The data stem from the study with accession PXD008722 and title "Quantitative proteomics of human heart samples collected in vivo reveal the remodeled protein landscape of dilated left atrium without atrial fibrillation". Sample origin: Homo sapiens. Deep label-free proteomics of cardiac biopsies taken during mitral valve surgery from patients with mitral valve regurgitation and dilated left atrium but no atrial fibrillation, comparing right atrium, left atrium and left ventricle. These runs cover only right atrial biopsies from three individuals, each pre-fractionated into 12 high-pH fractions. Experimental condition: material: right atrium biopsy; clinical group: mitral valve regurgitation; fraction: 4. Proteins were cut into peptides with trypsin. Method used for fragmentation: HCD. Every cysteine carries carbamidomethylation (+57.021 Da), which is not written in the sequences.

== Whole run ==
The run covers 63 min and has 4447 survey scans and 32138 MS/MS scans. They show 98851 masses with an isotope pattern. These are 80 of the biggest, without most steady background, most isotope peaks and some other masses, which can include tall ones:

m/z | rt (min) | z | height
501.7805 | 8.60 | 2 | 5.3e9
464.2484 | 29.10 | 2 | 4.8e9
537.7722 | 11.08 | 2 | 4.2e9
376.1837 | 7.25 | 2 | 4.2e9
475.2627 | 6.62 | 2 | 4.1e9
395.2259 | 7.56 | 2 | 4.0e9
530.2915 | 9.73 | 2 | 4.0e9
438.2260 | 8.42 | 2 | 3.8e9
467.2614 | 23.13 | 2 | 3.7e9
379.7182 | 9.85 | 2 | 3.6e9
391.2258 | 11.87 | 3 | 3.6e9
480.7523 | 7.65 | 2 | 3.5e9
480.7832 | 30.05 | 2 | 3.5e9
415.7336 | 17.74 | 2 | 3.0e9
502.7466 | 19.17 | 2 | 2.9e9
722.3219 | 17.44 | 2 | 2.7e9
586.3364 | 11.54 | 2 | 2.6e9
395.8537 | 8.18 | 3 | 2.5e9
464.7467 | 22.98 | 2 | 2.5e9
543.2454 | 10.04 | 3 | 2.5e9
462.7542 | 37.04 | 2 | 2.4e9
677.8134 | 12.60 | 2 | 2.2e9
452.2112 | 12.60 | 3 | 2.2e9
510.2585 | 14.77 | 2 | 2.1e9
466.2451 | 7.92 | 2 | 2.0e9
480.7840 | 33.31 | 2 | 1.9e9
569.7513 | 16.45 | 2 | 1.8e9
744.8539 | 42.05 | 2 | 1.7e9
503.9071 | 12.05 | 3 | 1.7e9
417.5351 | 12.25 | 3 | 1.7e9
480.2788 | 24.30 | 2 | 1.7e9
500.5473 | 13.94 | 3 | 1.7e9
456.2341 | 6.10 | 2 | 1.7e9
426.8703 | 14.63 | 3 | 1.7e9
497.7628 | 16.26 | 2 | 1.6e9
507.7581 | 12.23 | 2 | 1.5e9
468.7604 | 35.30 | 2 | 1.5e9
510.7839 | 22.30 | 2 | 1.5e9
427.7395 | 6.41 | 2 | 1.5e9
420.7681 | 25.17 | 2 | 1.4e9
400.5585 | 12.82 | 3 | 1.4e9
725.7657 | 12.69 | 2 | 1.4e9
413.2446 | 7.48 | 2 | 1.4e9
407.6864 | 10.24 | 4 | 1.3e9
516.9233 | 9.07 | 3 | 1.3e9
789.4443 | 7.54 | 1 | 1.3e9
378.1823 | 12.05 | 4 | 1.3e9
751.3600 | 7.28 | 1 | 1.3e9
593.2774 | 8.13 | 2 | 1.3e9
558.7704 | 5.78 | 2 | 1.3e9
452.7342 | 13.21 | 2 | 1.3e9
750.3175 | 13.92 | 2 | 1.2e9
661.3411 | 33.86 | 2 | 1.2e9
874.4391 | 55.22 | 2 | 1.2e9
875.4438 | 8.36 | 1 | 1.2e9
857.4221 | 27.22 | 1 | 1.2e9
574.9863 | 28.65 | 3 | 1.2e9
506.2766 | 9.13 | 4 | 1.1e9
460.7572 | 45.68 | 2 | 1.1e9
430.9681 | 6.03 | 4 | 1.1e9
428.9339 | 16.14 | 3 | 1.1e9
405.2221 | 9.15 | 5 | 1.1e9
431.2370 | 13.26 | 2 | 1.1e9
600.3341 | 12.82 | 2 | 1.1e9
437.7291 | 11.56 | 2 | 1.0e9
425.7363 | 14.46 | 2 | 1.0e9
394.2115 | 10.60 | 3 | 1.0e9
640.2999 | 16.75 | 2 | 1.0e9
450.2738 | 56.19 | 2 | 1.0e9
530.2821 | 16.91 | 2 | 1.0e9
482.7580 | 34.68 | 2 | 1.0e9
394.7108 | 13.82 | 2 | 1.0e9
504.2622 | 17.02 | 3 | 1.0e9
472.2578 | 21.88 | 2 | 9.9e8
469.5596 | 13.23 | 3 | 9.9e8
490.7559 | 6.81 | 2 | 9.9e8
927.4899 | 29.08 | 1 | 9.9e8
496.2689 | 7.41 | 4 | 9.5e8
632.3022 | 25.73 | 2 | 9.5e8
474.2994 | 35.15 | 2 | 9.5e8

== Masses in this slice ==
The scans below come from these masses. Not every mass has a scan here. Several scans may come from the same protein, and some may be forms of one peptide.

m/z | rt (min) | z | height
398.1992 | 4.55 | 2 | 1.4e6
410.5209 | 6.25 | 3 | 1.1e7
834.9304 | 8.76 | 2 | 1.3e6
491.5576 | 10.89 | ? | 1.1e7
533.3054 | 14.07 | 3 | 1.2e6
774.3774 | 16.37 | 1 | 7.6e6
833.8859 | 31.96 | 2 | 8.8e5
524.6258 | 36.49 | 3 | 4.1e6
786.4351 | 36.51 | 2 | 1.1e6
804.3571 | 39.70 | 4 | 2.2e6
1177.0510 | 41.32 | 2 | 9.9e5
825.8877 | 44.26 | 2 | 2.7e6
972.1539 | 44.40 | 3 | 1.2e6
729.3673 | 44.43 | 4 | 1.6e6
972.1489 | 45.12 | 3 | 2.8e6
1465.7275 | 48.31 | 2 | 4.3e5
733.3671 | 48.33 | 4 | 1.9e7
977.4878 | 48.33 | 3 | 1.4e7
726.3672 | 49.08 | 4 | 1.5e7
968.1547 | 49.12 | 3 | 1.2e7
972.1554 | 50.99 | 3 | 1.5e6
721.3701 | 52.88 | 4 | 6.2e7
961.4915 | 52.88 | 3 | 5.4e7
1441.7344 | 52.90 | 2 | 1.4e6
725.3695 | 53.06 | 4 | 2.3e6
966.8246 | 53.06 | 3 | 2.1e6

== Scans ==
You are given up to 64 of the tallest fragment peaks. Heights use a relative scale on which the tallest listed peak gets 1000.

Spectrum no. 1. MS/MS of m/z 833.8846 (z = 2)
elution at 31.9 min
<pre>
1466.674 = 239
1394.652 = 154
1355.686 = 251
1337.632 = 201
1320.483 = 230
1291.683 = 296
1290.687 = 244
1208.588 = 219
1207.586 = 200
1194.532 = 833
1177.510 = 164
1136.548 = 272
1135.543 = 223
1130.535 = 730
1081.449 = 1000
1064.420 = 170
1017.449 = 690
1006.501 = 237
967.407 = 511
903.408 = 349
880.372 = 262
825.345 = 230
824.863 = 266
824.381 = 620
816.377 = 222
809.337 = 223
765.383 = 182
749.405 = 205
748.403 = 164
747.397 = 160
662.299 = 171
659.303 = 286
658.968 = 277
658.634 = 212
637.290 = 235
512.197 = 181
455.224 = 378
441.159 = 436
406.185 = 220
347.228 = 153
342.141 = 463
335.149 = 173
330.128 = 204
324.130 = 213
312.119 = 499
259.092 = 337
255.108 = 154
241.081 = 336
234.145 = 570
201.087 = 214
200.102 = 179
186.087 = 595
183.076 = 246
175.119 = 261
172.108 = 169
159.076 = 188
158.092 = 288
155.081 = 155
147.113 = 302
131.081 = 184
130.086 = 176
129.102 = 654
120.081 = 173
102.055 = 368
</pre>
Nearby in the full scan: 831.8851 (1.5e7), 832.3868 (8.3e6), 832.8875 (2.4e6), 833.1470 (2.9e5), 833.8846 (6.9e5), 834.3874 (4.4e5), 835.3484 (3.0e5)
Fragment matches:
175.119	y1 +R
335.149	y2 +C
406.185	y3 +A
662.299	y5 +QQ
809.337	y6 +M[+15.9949]
880.372	y7 +A
967.407	y8 +S
1081.449	y9 +N
1194.532	y10 +L
1394.652	y12 +SI
186.087	b2 +NA
816.377	y7-64
903.408	y8-64
1017.449	y9-64
1064.420	y9-17
1130.535	y10-64
1177.510	y10-17
255.108	b3-18
342.141	b4-18
455.224	b5-18
158.092	a2
Match: NASSILNSAM[+15.9949]QQACR - almost certain
Source protein: A-kinase anchor protein SPHKAP (SPHKAP, Q2M3C7)

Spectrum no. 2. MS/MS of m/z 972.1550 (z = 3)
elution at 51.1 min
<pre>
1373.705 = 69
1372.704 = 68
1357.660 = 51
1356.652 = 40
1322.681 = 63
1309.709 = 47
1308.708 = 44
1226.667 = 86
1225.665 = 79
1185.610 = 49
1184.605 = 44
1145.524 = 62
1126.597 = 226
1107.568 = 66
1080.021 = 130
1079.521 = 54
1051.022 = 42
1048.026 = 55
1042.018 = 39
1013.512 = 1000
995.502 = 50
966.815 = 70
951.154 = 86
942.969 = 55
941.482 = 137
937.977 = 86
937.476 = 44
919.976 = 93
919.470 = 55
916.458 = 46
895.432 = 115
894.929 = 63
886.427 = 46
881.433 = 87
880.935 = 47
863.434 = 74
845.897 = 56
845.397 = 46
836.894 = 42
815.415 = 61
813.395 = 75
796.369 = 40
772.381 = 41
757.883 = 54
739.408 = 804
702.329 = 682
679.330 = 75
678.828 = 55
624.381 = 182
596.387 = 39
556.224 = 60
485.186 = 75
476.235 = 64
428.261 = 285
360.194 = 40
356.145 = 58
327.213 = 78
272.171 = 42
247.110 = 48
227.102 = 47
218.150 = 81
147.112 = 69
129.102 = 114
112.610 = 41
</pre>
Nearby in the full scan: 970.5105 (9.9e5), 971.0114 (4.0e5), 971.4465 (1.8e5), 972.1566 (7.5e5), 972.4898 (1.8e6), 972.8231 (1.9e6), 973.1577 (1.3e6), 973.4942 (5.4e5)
Fragment matches:
147.112	y1 +K
218.150	y2 +A
476.235	y4 +EE
702.329	y6 +PE
815.415	y7 +I
916.458	y8 +T
1013.512	y9 +P
1126.597	y10 +L
1225.665	y11 +V
1372.704	y12 +M[+15.9949]
327.213	b3 +RVA
428.261	b4 +T
624.381	b6 +PV
739.408	b7 +D
941.482	b8 +W[+15.9949]
1184.605	b10 +KD
1356.652	b12 +GD
678.828	b12(2+)
845.397	b15(2+) +SVM[+15.9949]
894.929	b16(2+) +V
129.102	y1-18
995.502	y9-18
1308.708	y12-64
1079.521	y19-18(2+)
1080.021	y19-17(2+)
1042.018	b19-17(2+)
596.387	a6
227.102	internal PE
247.110	internal VM[+15.9949]
356.145	internal PEE
360.194	internal M[+15.9949]VL
485.186	internal PEEE
556.224	internal PEEEA
679.330	b12(2+) isotope
845.897	b15(2+) isotope
895.432	b16(2+) isotope
1185.610	b10 isotope
1226.667	y11 isotope
1309.709	y12-64 isotope
1357.660	b12 isotope
1373.705	y12 isotope
Match: RVATPVDW[+15.9949]KDGDSVM[+15.9949]VLPTIPEEEAK - highly likely
Source protein: Peroxiredoxin-6 (PRDX6, P30041)

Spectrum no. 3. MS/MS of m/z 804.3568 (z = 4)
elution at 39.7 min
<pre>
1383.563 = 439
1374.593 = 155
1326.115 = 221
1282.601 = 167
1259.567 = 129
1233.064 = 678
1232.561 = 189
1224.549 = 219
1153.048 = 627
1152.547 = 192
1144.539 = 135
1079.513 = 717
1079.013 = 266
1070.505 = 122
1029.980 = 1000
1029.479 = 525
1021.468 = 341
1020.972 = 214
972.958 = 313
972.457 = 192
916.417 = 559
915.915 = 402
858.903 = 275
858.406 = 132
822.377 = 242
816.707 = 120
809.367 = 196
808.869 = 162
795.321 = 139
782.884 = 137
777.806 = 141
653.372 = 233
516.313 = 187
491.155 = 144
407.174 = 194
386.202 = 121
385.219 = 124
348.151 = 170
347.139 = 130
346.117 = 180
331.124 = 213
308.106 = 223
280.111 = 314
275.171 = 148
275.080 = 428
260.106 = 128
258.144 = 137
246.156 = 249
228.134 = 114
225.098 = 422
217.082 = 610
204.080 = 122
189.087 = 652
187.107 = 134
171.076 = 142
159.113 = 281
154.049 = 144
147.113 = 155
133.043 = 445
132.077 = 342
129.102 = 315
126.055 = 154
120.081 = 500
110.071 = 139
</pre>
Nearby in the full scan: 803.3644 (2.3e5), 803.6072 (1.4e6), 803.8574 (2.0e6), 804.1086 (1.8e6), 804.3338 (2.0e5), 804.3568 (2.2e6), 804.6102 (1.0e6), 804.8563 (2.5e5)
Fragment matches:
147.113	y1 +K
275.171	y2 +Q
516.313	y4 +LQ
653.372	y5 +H
1259.567	y10
1374.593	y11 +D
808.869	y13(2+) +NK
858.406	y14(2+) +V
915.915	y15(2+) +D
972.457	y16(2+) +L
1029.479	y17(2+) +N
1079.013	y18(2+) +V
1152.547	y19(2+) +F
1232.561	y20(2+) +C
217.082	b2 +SE
331.124	b3 +N
491.155	b4 +C
129.102	y1-18
258.144	y2-17
385.219	y3-18
386.202	y3-17
1020.972	y17-17(2+)
1070.505	y18-17(2+)
189.087	a2
346.117	internal NCA
347.139	internal SVC
407.174	internal VCF
110.071	imm. H
120.081	imm. F
133.043	imm. C(cam)
809.367	y13(2+) isotope
858.903	y14(2+) isotope
916.417	y15(2+) isotope
972.958	y16(2+) isotope
1021.468	y17-17(2+) isotope
1029.980	y17(2+) isotope
1079.513	y18(2+) isotope
1153.048	y19(2+) isotope
1233.064	y20(2+) isotope
Match: SENCASVCFVNLDVNKDECSTEHLQQK isolated at M+3 - about even or SENCASVCFVN[+0.9840]LDVNKDECSTEHLQQK isolated at M+2 - about even
Source protein: A-kinase anchor protein SPHKAP (SPHKAP, Q2M3C7)

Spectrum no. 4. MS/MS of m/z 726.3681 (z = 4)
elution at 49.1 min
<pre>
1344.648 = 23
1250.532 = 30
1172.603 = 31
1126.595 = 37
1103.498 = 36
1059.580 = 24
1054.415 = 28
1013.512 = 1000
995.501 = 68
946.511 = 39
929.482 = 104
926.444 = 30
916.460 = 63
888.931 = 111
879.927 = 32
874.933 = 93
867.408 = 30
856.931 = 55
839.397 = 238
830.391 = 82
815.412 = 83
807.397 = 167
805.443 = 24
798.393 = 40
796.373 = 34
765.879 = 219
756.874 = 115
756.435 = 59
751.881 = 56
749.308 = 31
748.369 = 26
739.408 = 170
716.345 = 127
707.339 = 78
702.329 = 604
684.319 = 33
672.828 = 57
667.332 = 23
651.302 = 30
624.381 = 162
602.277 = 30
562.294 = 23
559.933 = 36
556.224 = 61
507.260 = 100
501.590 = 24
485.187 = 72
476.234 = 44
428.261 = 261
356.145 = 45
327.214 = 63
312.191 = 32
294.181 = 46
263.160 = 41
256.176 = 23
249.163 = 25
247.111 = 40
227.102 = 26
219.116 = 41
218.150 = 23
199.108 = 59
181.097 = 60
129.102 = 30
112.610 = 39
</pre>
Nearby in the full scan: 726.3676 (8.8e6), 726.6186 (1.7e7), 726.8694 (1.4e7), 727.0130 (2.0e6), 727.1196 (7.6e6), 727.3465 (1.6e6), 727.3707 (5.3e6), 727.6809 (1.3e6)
Compared with scan 2, the neutral mass is about 12.00 Da lighter. Shared peaks include that scan's b7, y2, y4, y6, y7, y8, y9 and y10. Moved by the same mass, divided by the ion's charge: scan 2's b8 to 929.482, b10 to 1172.603, b12 to 1344.648, b12(2+) to 672.828, b15(2+) to 839.397.
Fragment matches:
218.150	y2 +AK
476.234	y4 +EE
702.329	y6 +PE
815.412	y7 +I
916.460	y8 +T
1013.512	y9 +P
507.260	y9(2+)
1126.595	y10 +L
256.176	b2 +RV
327.214	b3 +A
428.261	b4 +T
263.160	b5(2+) +P
624.381	b6 +V
739.408	b7 +D
929.482	b8 +W[+3.9949]
1172.603	b10 +KD
1344.648	b12 +GD
672.828	b12(2+)
716.345	b13(2+) +S
765.879	b14(2+) +V
839.397	b15(2+) +M[+15.9949]
559.933	b15(3+)
888.931	b16(2+) +V
129.102	y1-18
684.319	y6-18
798.393	y7-17
995.501	y9-18
707.339	b13-18(2+)
756.874	b14-18(2+)
830.391	b15-18(2+)
879.927	b16-18(2+)
181.097	internal TP-18
199.108	internal TP
219.116	internal VM[+15.9949]-28
227.102	internal PE
247.111	internal VM[+15.9949]
294.181	internal LPT-18
312.191	internal LPT
356.145	internal PEE
485.187	internal PEEE
556.224	internal PEEEA
667.332	internal PTIPEE
Match: RVATPVDW[+3.9949]KDGDSVM[+15.9949]VLPTIPEEEAK - highly likely
Source protein: Peroxiredoxin-6 (PRDX6, P30041)

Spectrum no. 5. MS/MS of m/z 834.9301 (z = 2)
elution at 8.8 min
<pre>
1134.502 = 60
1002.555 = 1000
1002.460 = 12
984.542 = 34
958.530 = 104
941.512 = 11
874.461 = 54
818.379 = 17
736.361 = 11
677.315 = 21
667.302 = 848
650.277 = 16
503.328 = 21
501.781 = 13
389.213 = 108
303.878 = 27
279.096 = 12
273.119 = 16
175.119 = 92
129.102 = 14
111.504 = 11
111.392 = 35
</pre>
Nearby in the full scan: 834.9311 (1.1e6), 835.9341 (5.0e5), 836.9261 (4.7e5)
Fragment matches: none made
Match: no confident match

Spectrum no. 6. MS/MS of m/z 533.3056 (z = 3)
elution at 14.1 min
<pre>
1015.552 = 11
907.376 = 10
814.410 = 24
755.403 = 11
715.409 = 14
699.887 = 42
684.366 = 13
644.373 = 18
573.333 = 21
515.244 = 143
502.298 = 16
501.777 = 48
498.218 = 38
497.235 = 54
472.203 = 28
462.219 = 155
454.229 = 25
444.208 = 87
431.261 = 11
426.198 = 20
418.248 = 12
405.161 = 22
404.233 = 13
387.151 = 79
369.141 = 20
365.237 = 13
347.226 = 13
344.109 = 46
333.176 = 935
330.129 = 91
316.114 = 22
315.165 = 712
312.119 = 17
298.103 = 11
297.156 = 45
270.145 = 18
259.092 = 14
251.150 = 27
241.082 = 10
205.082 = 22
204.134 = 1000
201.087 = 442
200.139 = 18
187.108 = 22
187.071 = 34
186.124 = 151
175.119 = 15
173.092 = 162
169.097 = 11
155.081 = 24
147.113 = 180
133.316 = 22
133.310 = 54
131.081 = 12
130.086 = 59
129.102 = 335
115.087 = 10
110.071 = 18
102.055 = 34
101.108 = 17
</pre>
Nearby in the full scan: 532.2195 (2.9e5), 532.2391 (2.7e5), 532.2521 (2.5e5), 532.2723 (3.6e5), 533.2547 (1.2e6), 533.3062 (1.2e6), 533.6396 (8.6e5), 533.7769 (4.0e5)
Fragment matches:
147.113	y1 +K
431.261	y5
502.298	y6 +A
573.333	y7 +A
644.373	y8 +A
715.409	y9 +A
1015.552	y13
699.887	y17(2+)
200.139	b2 +KA
129.102	y1-18
130.086	y1-17
169.097	b4-17(2+)
101.108	a1
Match: KAPGTKGTAAAAAAAAAAK - highly likely
Source protein: Large ribosomal subunit protein eL14 (RPL14, P50914)

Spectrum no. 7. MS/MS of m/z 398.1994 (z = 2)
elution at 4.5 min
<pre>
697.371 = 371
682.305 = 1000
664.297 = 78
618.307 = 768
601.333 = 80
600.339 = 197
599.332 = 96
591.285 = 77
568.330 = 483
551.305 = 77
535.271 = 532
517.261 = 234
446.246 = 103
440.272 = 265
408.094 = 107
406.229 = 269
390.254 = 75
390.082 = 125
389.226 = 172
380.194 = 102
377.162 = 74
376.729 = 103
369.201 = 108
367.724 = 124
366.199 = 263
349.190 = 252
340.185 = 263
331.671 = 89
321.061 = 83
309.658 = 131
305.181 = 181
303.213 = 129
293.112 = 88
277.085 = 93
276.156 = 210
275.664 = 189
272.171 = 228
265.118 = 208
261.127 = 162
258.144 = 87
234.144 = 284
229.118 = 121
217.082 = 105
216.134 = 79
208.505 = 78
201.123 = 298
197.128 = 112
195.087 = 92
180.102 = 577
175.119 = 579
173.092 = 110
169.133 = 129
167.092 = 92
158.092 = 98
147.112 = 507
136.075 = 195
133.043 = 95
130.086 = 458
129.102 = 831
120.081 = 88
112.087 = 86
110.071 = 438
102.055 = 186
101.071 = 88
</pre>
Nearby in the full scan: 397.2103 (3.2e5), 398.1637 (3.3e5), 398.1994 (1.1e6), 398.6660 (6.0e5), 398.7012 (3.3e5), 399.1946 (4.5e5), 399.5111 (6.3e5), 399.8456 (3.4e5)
Fragment matches:
147.112	y1 +K
234.144	y2 +S
305.181	y3 +A
406.229	y4 +T
535.271	y5 +E
682.305	y6 +M[+15.9949]
261.127	b2 +IM[+15.9949]
129.102	y1-18
130.086	y1-17
216.134	y2-18
517.261	y5-18
618.307	y6-64
664.297	y6-18
197.128	b2-64
366.199	prec-64(2+)
102.055	imm. E
Match: IM[+15.9949]ETASK - almost certain
Source protein: A-kinase anchor protein SPHKAP (SPHKAP, Q2M3C7)

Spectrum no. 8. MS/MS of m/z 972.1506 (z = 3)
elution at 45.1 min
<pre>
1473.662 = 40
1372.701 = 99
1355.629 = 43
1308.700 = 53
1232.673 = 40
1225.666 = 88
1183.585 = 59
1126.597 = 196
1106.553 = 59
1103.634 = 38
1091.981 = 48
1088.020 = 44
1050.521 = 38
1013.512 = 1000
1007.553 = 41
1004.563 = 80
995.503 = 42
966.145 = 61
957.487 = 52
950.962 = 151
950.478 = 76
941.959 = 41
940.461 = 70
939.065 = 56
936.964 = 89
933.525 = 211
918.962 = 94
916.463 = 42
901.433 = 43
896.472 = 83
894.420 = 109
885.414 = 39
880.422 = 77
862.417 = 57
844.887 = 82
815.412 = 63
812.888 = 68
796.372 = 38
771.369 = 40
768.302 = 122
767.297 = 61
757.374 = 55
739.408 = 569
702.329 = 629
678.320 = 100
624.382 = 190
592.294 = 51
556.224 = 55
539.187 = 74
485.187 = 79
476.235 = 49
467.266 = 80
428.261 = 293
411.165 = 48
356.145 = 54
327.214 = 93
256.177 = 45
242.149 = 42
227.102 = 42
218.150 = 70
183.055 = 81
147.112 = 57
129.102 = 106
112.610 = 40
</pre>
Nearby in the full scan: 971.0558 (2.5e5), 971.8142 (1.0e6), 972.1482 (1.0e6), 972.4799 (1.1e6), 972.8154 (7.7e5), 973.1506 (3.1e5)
Same precursor as scan 2, but 6 min earlier. A modification may sit on another residue here, which would move the fragments between the two sites. Recurring here: that scan's y2, y4, y6, y7, y8, y9, y10 and y11.
Fragment matches:
147.112	y1 +K
218.150	y2 +A
476.235	y4 +EE
702.329	y6 +PE
815.412	y7 +I
916.463	y8 +T
1013.512	y9 +P
1126.597	y10 +L
1225.666	y11 +V
256.177	b2 +RV
327.214	b3 +A
428.261	b4 +T
624.382	b6 +PV
739.408	b7 +D
1050.521	b19(2+)
129.102	y1-18
995.503	y9-18
592.294	b10-17(2+)
1355.629	b12-17
678.320	b12-17(2+)
771.369	b14-17(2+)
966.145	prec-18(3+)
227.102	internal PE
356.145	internal PEE
485.187	internal PEEE
556.224	internal PEEEA
Match: RVATPVDW[+31.9898]KDGDSVMVLPTIPEEEAK - highly likely
Source protein: Peroxiredoxin-6 (PRDX6, P30041)

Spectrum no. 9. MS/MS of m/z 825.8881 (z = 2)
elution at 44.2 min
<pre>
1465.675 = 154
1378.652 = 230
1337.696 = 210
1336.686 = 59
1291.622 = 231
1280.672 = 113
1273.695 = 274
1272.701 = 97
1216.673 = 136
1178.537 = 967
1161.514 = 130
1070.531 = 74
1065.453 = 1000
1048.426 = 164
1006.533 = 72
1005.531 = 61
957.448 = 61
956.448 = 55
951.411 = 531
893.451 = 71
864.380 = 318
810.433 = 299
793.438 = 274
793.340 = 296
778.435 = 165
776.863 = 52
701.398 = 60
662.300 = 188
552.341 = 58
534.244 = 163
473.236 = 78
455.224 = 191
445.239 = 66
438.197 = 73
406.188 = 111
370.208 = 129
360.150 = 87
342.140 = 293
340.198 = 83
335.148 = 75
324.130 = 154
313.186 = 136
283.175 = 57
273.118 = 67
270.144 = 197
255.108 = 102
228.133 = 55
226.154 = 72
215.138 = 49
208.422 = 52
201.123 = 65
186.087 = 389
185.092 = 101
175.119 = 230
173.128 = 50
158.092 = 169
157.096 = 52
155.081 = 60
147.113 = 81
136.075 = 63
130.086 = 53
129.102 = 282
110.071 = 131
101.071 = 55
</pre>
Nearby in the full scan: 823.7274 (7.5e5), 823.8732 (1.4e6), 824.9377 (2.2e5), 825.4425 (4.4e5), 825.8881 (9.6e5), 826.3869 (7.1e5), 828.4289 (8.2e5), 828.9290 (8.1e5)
Compared with scan 1, this peptide measures about 15.99 Da lighter. Shared peaks include that scan's b2, y1, y2, y3 and y5. Moved by the same mass: that scan's y6 to 793.340, y7 to 864.380, y8 to 951.411, y9 to 1065.453, y10 to 1178.537.
Fragment matches:
175.119	y1 +R
335.148	y2 +C
406.188	y3 +A
534.244	y4 +Q
662.300	y5 +Q
793.340	y6 +M
864.380	y7 +A
951.411	y8 +S
1065.453	y9 +N
1178.537	y10 +L
1291.622	y11 +I
1378.652	y12 +S
1465.675	y13 +S
186.087	b2 +NA
273.118	b3 +S
360.150	b4 +S
473.236	b5 +I
1048.426	y9-17
1161.514	y10-17
255.108	b3-18
342.140	b4-18
455.224	b5-18
158.092	a2
445.239	a5
173.128	internal SI-28
201.123	internal SI
228.133	internal LN
101.071	imm. Q
Match: NASSILNSAMQQACR - almost certain
Source protein: A-kinase anchor protein SPHKAP (SPHKAP, Q2M3C7)

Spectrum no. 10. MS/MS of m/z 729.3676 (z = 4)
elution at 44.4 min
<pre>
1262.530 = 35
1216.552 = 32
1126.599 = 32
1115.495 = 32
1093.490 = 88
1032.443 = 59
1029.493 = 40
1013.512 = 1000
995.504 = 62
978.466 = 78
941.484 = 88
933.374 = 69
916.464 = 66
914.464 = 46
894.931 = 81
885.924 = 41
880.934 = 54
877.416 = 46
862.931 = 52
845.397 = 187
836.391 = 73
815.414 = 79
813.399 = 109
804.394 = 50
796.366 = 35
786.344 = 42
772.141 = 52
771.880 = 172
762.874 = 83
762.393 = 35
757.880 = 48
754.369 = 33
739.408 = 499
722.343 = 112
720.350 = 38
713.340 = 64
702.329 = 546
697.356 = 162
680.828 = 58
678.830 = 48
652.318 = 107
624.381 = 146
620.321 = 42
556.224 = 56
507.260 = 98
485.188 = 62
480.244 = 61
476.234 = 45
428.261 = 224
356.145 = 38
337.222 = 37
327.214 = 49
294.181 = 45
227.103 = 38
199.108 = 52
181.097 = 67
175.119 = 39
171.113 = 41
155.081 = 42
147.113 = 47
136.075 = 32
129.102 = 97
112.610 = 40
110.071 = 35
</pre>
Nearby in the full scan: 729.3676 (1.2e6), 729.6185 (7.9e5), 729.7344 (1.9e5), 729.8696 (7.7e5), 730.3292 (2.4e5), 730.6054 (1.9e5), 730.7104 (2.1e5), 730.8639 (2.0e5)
The same neutral mass as scan 2, at another charge, but 7 min earlier. The peaks in common include scan 2's b16(2+), y1, y4, y6, y7, y8, y9 and y10.
Fragment matches:
147.113	y1 +K
476.234	y4 +EEA
702.329	y6 +PE
815.414	y7 +I
916.464	y8 +T
1013.512	y9 +P
507.260	y9(2+)
1126.599	y10 +L
327.214	b3 +RVA
428.261	b4 +T
624.381	b6 +PV
739.408	b7 +D
941.484	b8 +W[+15.9949]
678.830	b12(2+)
722.343	b13(2+) +S
771.880	b14(2+) +V
845.397	b15(2+) +M[+15.9949]
894.931	b16(2+) +V
129.102	y1-18
995.504	y9-18
713.340	b13-18(2+)
762.874	b14-18(2+)
836.391	b15-18(2+)
885.924	b16-18(2+)
171.113	internal VA
181.097	internal TP-18
199.108	internal TP
227.103	internal PE
356.145	internal PEE
485.188	internal PEEE
556.224	internal PEEEA
Match: RVATPVDW[+15.9949]KDGDSVM[+15.9949]VLPTIPEEEAK - highly likely
Source protein: Peroxiredoxin-6 (PRDX6, P30041)

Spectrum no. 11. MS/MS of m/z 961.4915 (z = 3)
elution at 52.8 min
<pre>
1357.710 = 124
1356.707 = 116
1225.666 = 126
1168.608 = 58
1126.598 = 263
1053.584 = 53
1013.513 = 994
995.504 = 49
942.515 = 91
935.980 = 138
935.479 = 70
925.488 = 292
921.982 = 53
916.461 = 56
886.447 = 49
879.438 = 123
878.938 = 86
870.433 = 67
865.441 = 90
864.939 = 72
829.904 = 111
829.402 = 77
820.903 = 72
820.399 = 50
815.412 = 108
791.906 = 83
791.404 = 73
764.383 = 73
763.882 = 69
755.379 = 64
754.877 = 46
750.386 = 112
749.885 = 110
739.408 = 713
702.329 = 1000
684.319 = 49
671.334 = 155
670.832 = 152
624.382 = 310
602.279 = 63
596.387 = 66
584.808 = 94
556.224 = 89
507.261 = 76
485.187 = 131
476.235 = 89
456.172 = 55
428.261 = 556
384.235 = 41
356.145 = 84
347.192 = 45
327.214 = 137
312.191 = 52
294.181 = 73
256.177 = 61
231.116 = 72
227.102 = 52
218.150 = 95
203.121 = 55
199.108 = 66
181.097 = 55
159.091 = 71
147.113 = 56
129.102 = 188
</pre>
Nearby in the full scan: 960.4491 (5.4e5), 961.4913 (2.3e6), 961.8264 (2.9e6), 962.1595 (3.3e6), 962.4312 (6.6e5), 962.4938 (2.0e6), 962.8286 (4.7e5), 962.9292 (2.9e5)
Against scan 8, this peptide measures about 31.98 Da lighter. Shared peaks include that scan's y2, y4, y6, y7, y8, y9, y10 and y11.
Fragment matches:
147.113	y1 +K
218.150	y2 +A
347.192	y3 +E
476.235	y4 +E
702.329	y6 +PE
815.412	y7 +I
916.461	y8 +T
1013.513	y9 +P
507.261	y9(2+)
1126.598	y10 +L
1225.666	y11 +V
1356.707	y12 +M
256.177	b2 +RV
327.214	b3 +A
428.261	b4 +T
624.382	b6 +PV
739.408	b7 +D
925.488	b8 +W
1053.584	b9 +K
1168.608	b10 +D
584.808	b10(2+)
670.832	b12(2+) +GD
763.882	b14(2+) +SV
829.402	b15(2+) +M
878.938	b16(2+) +V
935.479	b17(2+) +L
129.102	y1-18
684.319	y6-18
995.504	y9-18
754.877	b14-18(2+)
820.399	b15-18(2+)
596.387	a6
181.097	internal TP-18
199.108	internal TP
203.121	internal VM-28
227.102	internal PE
231.116	internal VM
294.181	internal LPT-18
312.191	internal LPT
356.145	internal PEE
485.187	internal PEEE
556.224	internal PEEEA
159.091	imm. W
671.334	b12(2+) isotope
755.379	b14-18(2+) isotope
764.383	b14(2+) isotope
820.903	b15-18(2+) isotope
829.904	b15(2+) isotope
879.438	b16(2+) isotope
935.980	b17(2+) isotope
1357.710	y12 isotope
Match: RVATPVDWKDGDSVMVLPTIPEEEAK - almost certain
Source protein: Peroxiredoxin-6 (PRDX6, P30041)

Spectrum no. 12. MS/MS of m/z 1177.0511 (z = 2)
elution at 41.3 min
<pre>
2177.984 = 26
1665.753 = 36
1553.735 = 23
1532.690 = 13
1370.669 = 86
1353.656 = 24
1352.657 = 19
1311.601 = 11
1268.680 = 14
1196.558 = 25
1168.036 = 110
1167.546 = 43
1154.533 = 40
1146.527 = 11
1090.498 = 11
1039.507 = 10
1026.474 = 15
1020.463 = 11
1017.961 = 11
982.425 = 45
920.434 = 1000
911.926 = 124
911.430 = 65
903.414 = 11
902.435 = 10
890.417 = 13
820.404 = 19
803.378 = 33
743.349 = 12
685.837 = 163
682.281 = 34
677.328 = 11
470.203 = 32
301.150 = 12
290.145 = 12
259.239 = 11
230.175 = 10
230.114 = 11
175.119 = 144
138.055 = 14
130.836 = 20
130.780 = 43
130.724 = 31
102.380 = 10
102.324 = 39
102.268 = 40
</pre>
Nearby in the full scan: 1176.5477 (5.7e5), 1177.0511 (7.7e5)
Fragment matches:
175.119	y1 +R
290.145	y2 +D
820.404	y7
1370.669	y11
685.837	y11(2+)
743.349	y12(2+) +D
920.434	y15(2+) +PAW
1026.474	y17(2+) +PD
1090.498	y19(2+) +GA
230.114	b3 +TAG
301.150	b4 +A
982.425	b10
1532.690	b14
2177.984	b20
803.378	y7-17
1039.507	y9-17
1352.657	y11-18
677.328	y11-17(2+)
911.430	y15-18(2+)
911.926	y15-17(2+)
1017.961	y17-17(2+)
1167.546	prec-18(2+)
1168.036	prec-17(2+)
470.203	internal DPAW
682.281	internal PDPAWD
1353.656	y11-18 isotope
Match: TAGAPDPAWDWQHVGPGYRDR isolated at M+1 - highly likely
Source protein: Nucleolar protein 3 (NOL3, O60936)

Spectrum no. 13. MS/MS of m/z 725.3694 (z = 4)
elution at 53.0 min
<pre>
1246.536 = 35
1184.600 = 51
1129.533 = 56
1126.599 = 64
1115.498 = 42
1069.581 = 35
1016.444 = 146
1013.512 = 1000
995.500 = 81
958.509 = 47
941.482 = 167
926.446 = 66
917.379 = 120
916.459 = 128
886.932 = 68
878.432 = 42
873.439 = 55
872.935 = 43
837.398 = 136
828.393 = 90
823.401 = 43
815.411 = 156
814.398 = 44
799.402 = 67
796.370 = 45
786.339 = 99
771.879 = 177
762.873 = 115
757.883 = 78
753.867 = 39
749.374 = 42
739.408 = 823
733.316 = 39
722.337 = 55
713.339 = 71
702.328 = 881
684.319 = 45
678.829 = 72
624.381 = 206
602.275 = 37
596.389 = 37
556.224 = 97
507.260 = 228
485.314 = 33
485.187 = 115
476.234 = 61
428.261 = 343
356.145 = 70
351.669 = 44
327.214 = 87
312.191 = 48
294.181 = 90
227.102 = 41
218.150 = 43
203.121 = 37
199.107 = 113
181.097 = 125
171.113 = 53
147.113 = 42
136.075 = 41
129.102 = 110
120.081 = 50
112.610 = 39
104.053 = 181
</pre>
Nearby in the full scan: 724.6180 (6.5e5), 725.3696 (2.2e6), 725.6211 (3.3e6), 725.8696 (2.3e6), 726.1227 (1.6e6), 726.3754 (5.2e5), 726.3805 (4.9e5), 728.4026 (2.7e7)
Relative to scan 10, the neutral mass is about 15.99 Da lighter. Recurring here: scan 10's y1, y4, y6, y7, y8, y9, y9(2+) and y10. Shifted by that mass, divided by the ion's charge: that scan's b15(2+) to 837.398, b16(2+) to 886.932.
Fragment matches:
147.113	y1 +K
218.150	y2 +A
476.234	y4 +EE
702.328	y6 +PE
351.669	y6(2+)
815.411	y7 +I
916.459	y8 +T
1013.512	y9 +P
507.260	y9(2+)
1126.599	y10 +L
327.214	b3 +RVA
428.261	b4 +T
624.381	b6 +PV
739.408	b7 +D
941.482	b8 +W[+15.9949]
1069.581	b9 +K
1184.600	b10 +D
678.829	b12(2+) +GD
771.879	b14(2+) +SV
837.398	b15(2+) +M
886.932	b16(2+) +V
129.102	y1-18
684.319	y6-18
995.500	y9-18
1129.533	y20-17(2+)
120.081	b2-17(2+)
713.339	b13-18(2+)
762.873	b14-18(2+)
828.393	b15-18(2+)
596.389	a6
171.113	internal VA
181.097	internal TP-18
199.107	internal TP
227.102	internal PE
294.181	internal LPT-18
312.191	internal LPT
356.145	internal PEE
485.187	internal PEEE
556.224	internal PEEEA
104.053	imm. M
Match: RVATPVDW[+15.9949]KDGDSVMVLPTIPEEEAK - almost certain
Source protein: Peroxiredoxin-6 (PRDX6, P30041)

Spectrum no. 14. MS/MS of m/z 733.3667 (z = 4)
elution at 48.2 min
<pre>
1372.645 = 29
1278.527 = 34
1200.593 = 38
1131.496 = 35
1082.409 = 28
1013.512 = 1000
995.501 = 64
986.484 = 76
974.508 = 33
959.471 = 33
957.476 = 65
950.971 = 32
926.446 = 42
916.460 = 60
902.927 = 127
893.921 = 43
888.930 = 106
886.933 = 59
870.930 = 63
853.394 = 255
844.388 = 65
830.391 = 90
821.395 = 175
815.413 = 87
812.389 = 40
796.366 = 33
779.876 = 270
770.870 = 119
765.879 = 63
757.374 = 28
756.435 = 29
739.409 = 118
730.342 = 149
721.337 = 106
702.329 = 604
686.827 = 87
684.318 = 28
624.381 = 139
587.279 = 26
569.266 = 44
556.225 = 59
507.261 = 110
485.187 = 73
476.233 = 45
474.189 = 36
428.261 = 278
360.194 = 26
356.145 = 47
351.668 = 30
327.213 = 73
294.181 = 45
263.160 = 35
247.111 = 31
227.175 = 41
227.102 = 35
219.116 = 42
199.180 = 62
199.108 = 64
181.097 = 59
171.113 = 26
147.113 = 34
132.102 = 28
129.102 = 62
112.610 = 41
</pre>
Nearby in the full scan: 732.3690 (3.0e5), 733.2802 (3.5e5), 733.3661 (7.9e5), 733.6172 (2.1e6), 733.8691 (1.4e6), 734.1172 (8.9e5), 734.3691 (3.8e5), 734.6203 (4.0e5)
Compared with scan 2, the neutral mass is about 15.99 Da heavier. Recurring here: that scan's b6, b7, y1, y4, y6, y7, y8 and y9. Moved by the same mass, divided by the ion's charge: scan 2's b8 to 957.476, b10 to 1200.593, b12 to 1372.645, b12(2+) to 686.827, b15(2+) to 853.394.
Fragment matches:
147.113	y1 +K
476.233	y4 +EEA
702.329	y6 +PE
351.668	y6(2+)
815.413	y7 +I
916.460	y8 +T
1013.512	y9 +P
507.261	y9(2+)
327.213	b3 +RVA
428.261	b4 +T
263.160	b5(2+) +P
624.381	b6 +V
739.409	b7 +D
957.476	b8 +W[+31.9898]
1200.593	b10 +KD
1372.645	b12 +GD
686.827	b12(2+)
730.342	b13(2+) +S
779.876	b14(2+) +V
853.394	b15(2+) +M[+15.9949]
569.266	b15(3+)
902.927	b16(2+) +V
959.471	b17(2+) +L
129.102	y1-18
684.318	y6-18
995.501	y9-18
721.337	b13-18(2+)
770.870	b14-18(2+)
844.388	b15-18(2+)
893.921	b16-18(2+)
171.113	internal VA
181.097	internal TP-18
199.108	internal TP
219.116	internal VM[+15.9949]-28
227.102	internal PE
247.111	internal VM[+15.9949]
356.145	internal PEE
360.194	internal M[+15.9949]VL
485.187	internal PEEE
556.225	internal PEEEA
Match: RVATPVDW[+31.9898]KDGDSVM[+15.9949]VLPTIPEEEAK - highly likely
Source protein: Peroxiredoxin-6 (PRDX6, P30041)

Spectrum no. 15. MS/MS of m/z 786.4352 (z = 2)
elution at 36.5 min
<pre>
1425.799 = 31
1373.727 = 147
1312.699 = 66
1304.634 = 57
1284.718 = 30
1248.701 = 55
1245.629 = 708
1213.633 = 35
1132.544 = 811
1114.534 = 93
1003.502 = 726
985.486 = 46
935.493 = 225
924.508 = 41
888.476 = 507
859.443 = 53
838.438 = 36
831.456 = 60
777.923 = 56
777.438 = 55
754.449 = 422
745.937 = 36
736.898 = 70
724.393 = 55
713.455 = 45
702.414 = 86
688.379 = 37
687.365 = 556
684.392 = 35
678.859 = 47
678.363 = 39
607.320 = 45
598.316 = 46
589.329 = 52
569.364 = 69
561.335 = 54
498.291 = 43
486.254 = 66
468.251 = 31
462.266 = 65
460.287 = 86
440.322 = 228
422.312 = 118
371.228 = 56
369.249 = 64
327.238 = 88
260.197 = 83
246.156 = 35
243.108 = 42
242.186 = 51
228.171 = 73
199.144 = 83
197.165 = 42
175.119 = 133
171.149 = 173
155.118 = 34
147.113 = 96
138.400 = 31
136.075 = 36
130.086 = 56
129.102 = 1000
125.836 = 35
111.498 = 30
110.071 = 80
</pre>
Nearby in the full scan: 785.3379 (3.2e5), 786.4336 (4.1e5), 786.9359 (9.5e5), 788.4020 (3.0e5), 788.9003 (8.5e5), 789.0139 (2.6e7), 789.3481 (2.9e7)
Fragment matches:
175.119	y1 +R
684.392	y6
589.329	b4
702.414	b5 +L
831.456	b6 +E
888.476	b7 +G
1213.633	b10 +EPV
607.320	b10(2+)
724.393	y7-17
561.335	y10-18(2+)
598.316	b10-18(2+)
777.438	prec-18(2+)
777.923	prec-17(2+)
Match: REFRLEGEPVALR - highly likely
Source protein: Interleukin-1 receptor type 2 (IL1R2, P27930)

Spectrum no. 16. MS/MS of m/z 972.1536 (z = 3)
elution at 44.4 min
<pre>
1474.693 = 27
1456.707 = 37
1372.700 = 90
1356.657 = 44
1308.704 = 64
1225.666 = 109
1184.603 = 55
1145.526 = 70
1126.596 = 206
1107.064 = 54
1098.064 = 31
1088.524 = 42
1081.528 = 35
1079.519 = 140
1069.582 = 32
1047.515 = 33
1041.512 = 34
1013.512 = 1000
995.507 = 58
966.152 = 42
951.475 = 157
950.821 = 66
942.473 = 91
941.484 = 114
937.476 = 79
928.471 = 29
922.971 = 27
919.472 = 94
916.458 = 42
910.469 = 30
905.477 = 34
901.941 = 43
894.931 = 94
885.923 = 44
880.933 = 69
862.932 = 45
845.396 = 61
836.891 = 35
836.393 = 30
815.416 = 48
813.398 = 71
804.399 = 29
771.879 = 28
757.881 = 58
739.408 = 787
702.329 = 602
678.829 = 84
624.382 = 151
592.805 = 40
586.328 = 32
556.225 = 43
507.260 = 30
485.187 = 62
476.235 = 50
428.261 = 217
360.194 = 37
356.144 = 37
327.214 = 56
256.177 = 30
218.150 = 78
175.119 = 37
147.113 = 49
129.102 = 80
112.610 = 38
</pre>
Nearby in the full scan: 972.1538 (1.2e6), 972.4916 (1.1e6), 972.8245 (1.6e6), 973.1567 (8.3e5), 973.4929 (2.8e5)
Same neutral mass as scan 10, at another charge and at about the same time. The peaks in common include scan 10's y1, y4, y6, y7, y8, y9, y9(2+) and y10.
Fragment matches:
147.113	y1 +K
218.150	y2 +A
476.235	y4 +EE
702.329	y6 +PE
815.416	y7 +I
916.458	y8 +T
1013.512	y9 +P
507.260	y9(2+)
1126.596	y10 +L
1225.666	y11 +V
1372.700	y12 +M[+15.9949]
1088.524	y19(2+)
256.177	b2 +RV
327.214	b3 +A
428.261	b4 +T
624.382	b6 +PV
739.408	b7 +D
941.484	b8 +W[+15.9949]
1069.582	b9 +K
1184.603	b10 +D
592.805	b10(2+)
1356.657	b12 +GD
678.829	b12(2+)
771.879	b14(2+) +SV
845.396	b15(2+) +M[+15.9949]
894.931	b16(2+) +V
951.475	b17(2+) +L
1107.064	b20(2+) +PTI
129.102	y1-18
995.507	y9-18
1308.704	y12-64
1079.519	y19-18(2+)
836.393	b15-18(2+)
836.891	b15-17(2+)
885.923	b16-18(2+)
942.473	b17-18(2+)
1041.512	b19-18(2+)
1098.064	b20-18(2+)
950.821	prec-64(3+)
966.152	prec-18(3+)
356.144	internal PEE
360.194	internal M[+15.9949]VL
485.187	internal PEEE
556.225	internal PEEEA
Match: RVATPVDW[+15.9949]KDGDSVM[+15.9949]VLPTIPEEEAK - highly likely
Source protein: Peroxiredoxin-6 (PRDX6, P30041)

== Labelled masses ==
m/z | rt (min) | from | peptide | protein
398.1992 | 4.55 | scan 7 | IM[+15.9949]ETASK | SPHKAP
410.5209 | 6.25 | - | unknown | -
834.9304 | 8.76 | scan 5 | unknown | -
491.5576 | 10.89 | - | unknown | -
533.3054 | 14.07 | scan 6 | KAPGTKGTAAAAAAAAAAK | RPL14
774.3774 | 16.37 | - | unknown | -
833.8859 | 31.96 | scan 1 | NASSILNSAM[+15.9949]QQACR | SPHKAP
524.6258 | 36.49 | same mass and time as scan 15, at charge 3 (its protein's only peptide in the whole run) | REFRLEGEPVALR | IL1R2 (rests on one peptide)
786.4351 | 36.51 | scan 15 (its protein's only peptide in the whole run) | REFRLEGEPVALR | IL1R2 (rests on one peptide)
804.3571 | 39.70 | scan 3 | SENCASVCFVNLDVNKDECSTEHLQQK isolated at M+3 (uncertain) | SPHKAP
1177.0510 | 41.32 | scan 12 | TAGAPDPAWDWQHVGPGYRDR isolated at M+1 | NOL3
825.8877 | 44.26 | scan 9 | NASSILNSAMQQACR | SPHKAP
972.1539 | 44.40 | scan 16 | RVATPVDW[+15.9949]KDGDSVM[+15.9949]VLPTIPEEEAK | PRDX6
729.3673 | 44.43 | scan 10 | RVATPVDW[+15.9949]KDGDSVM[+15.9949]VLPTIPEEEAK | PRDX6
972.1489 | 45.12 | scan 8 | RVATPVDW[+31.9898]KDGDSVMVLPTIPEEEAK | PRDX6
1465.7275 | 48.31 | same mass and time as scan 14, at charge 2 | RVATPVDW[+31.9898]KDGDSVM[+15.9949]VLPTIPEEEAK | PRDX6
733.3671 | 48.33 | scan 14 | RVATPVDW[+31.9898]KDGDSVM[+15.9949]VLPTIPEEEAK | PRDX6
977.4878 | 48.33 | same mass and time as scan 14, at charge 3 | RVATPVDW[+31.9898]KDGDSVM[+15.9949]VLPTIPEEEAK | PRDX6
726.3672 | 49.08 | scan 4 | RVATPVDW[+3.9949]KDGDSVM[+15.9949]VLPTIPEEEAK | PRDX6
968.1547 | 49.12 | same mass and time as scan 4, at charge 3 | RVATPVDW[+3.9949]KDGDSVM[+15.9949]VLPTIPEEEAK | PRDX6
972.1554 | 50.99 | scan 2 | RVATPVDW[+15.9949]KDGDSVM[+15.9949]VLPTIPEEEAK | PRDX6
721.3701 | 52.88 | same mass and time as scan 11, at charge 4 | RVATPVDWKDGDSVMVLPTIPEEEAK | PRDX6
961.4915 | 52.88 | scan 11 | RVATPVDWKDGDSVMVLPTIPEEEAK | PRDX6
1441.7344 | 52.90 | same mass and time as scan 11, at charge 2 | RVATPVDWKDGDSVMVLPTIPEEEAK | PRDX6
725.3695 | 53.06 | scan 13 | RVATPVDW[+15.9949]KDGDSVMVLPTIPEEEAK | PRDX6
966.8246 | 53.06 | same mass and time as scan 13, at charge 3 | RVATPVDW[+15.9949]KDGDSVMVLPTIPEEEAK | PRDX6

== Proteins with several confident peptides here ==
- Scans 1, 3, 7 and 9: 3 peptides of A-kinase anchor protein SPHKAP (SPHKAP, Q2M3C7). These scans cover residues 77-103, 647-653 and 1155-1169 of its 1700 residues.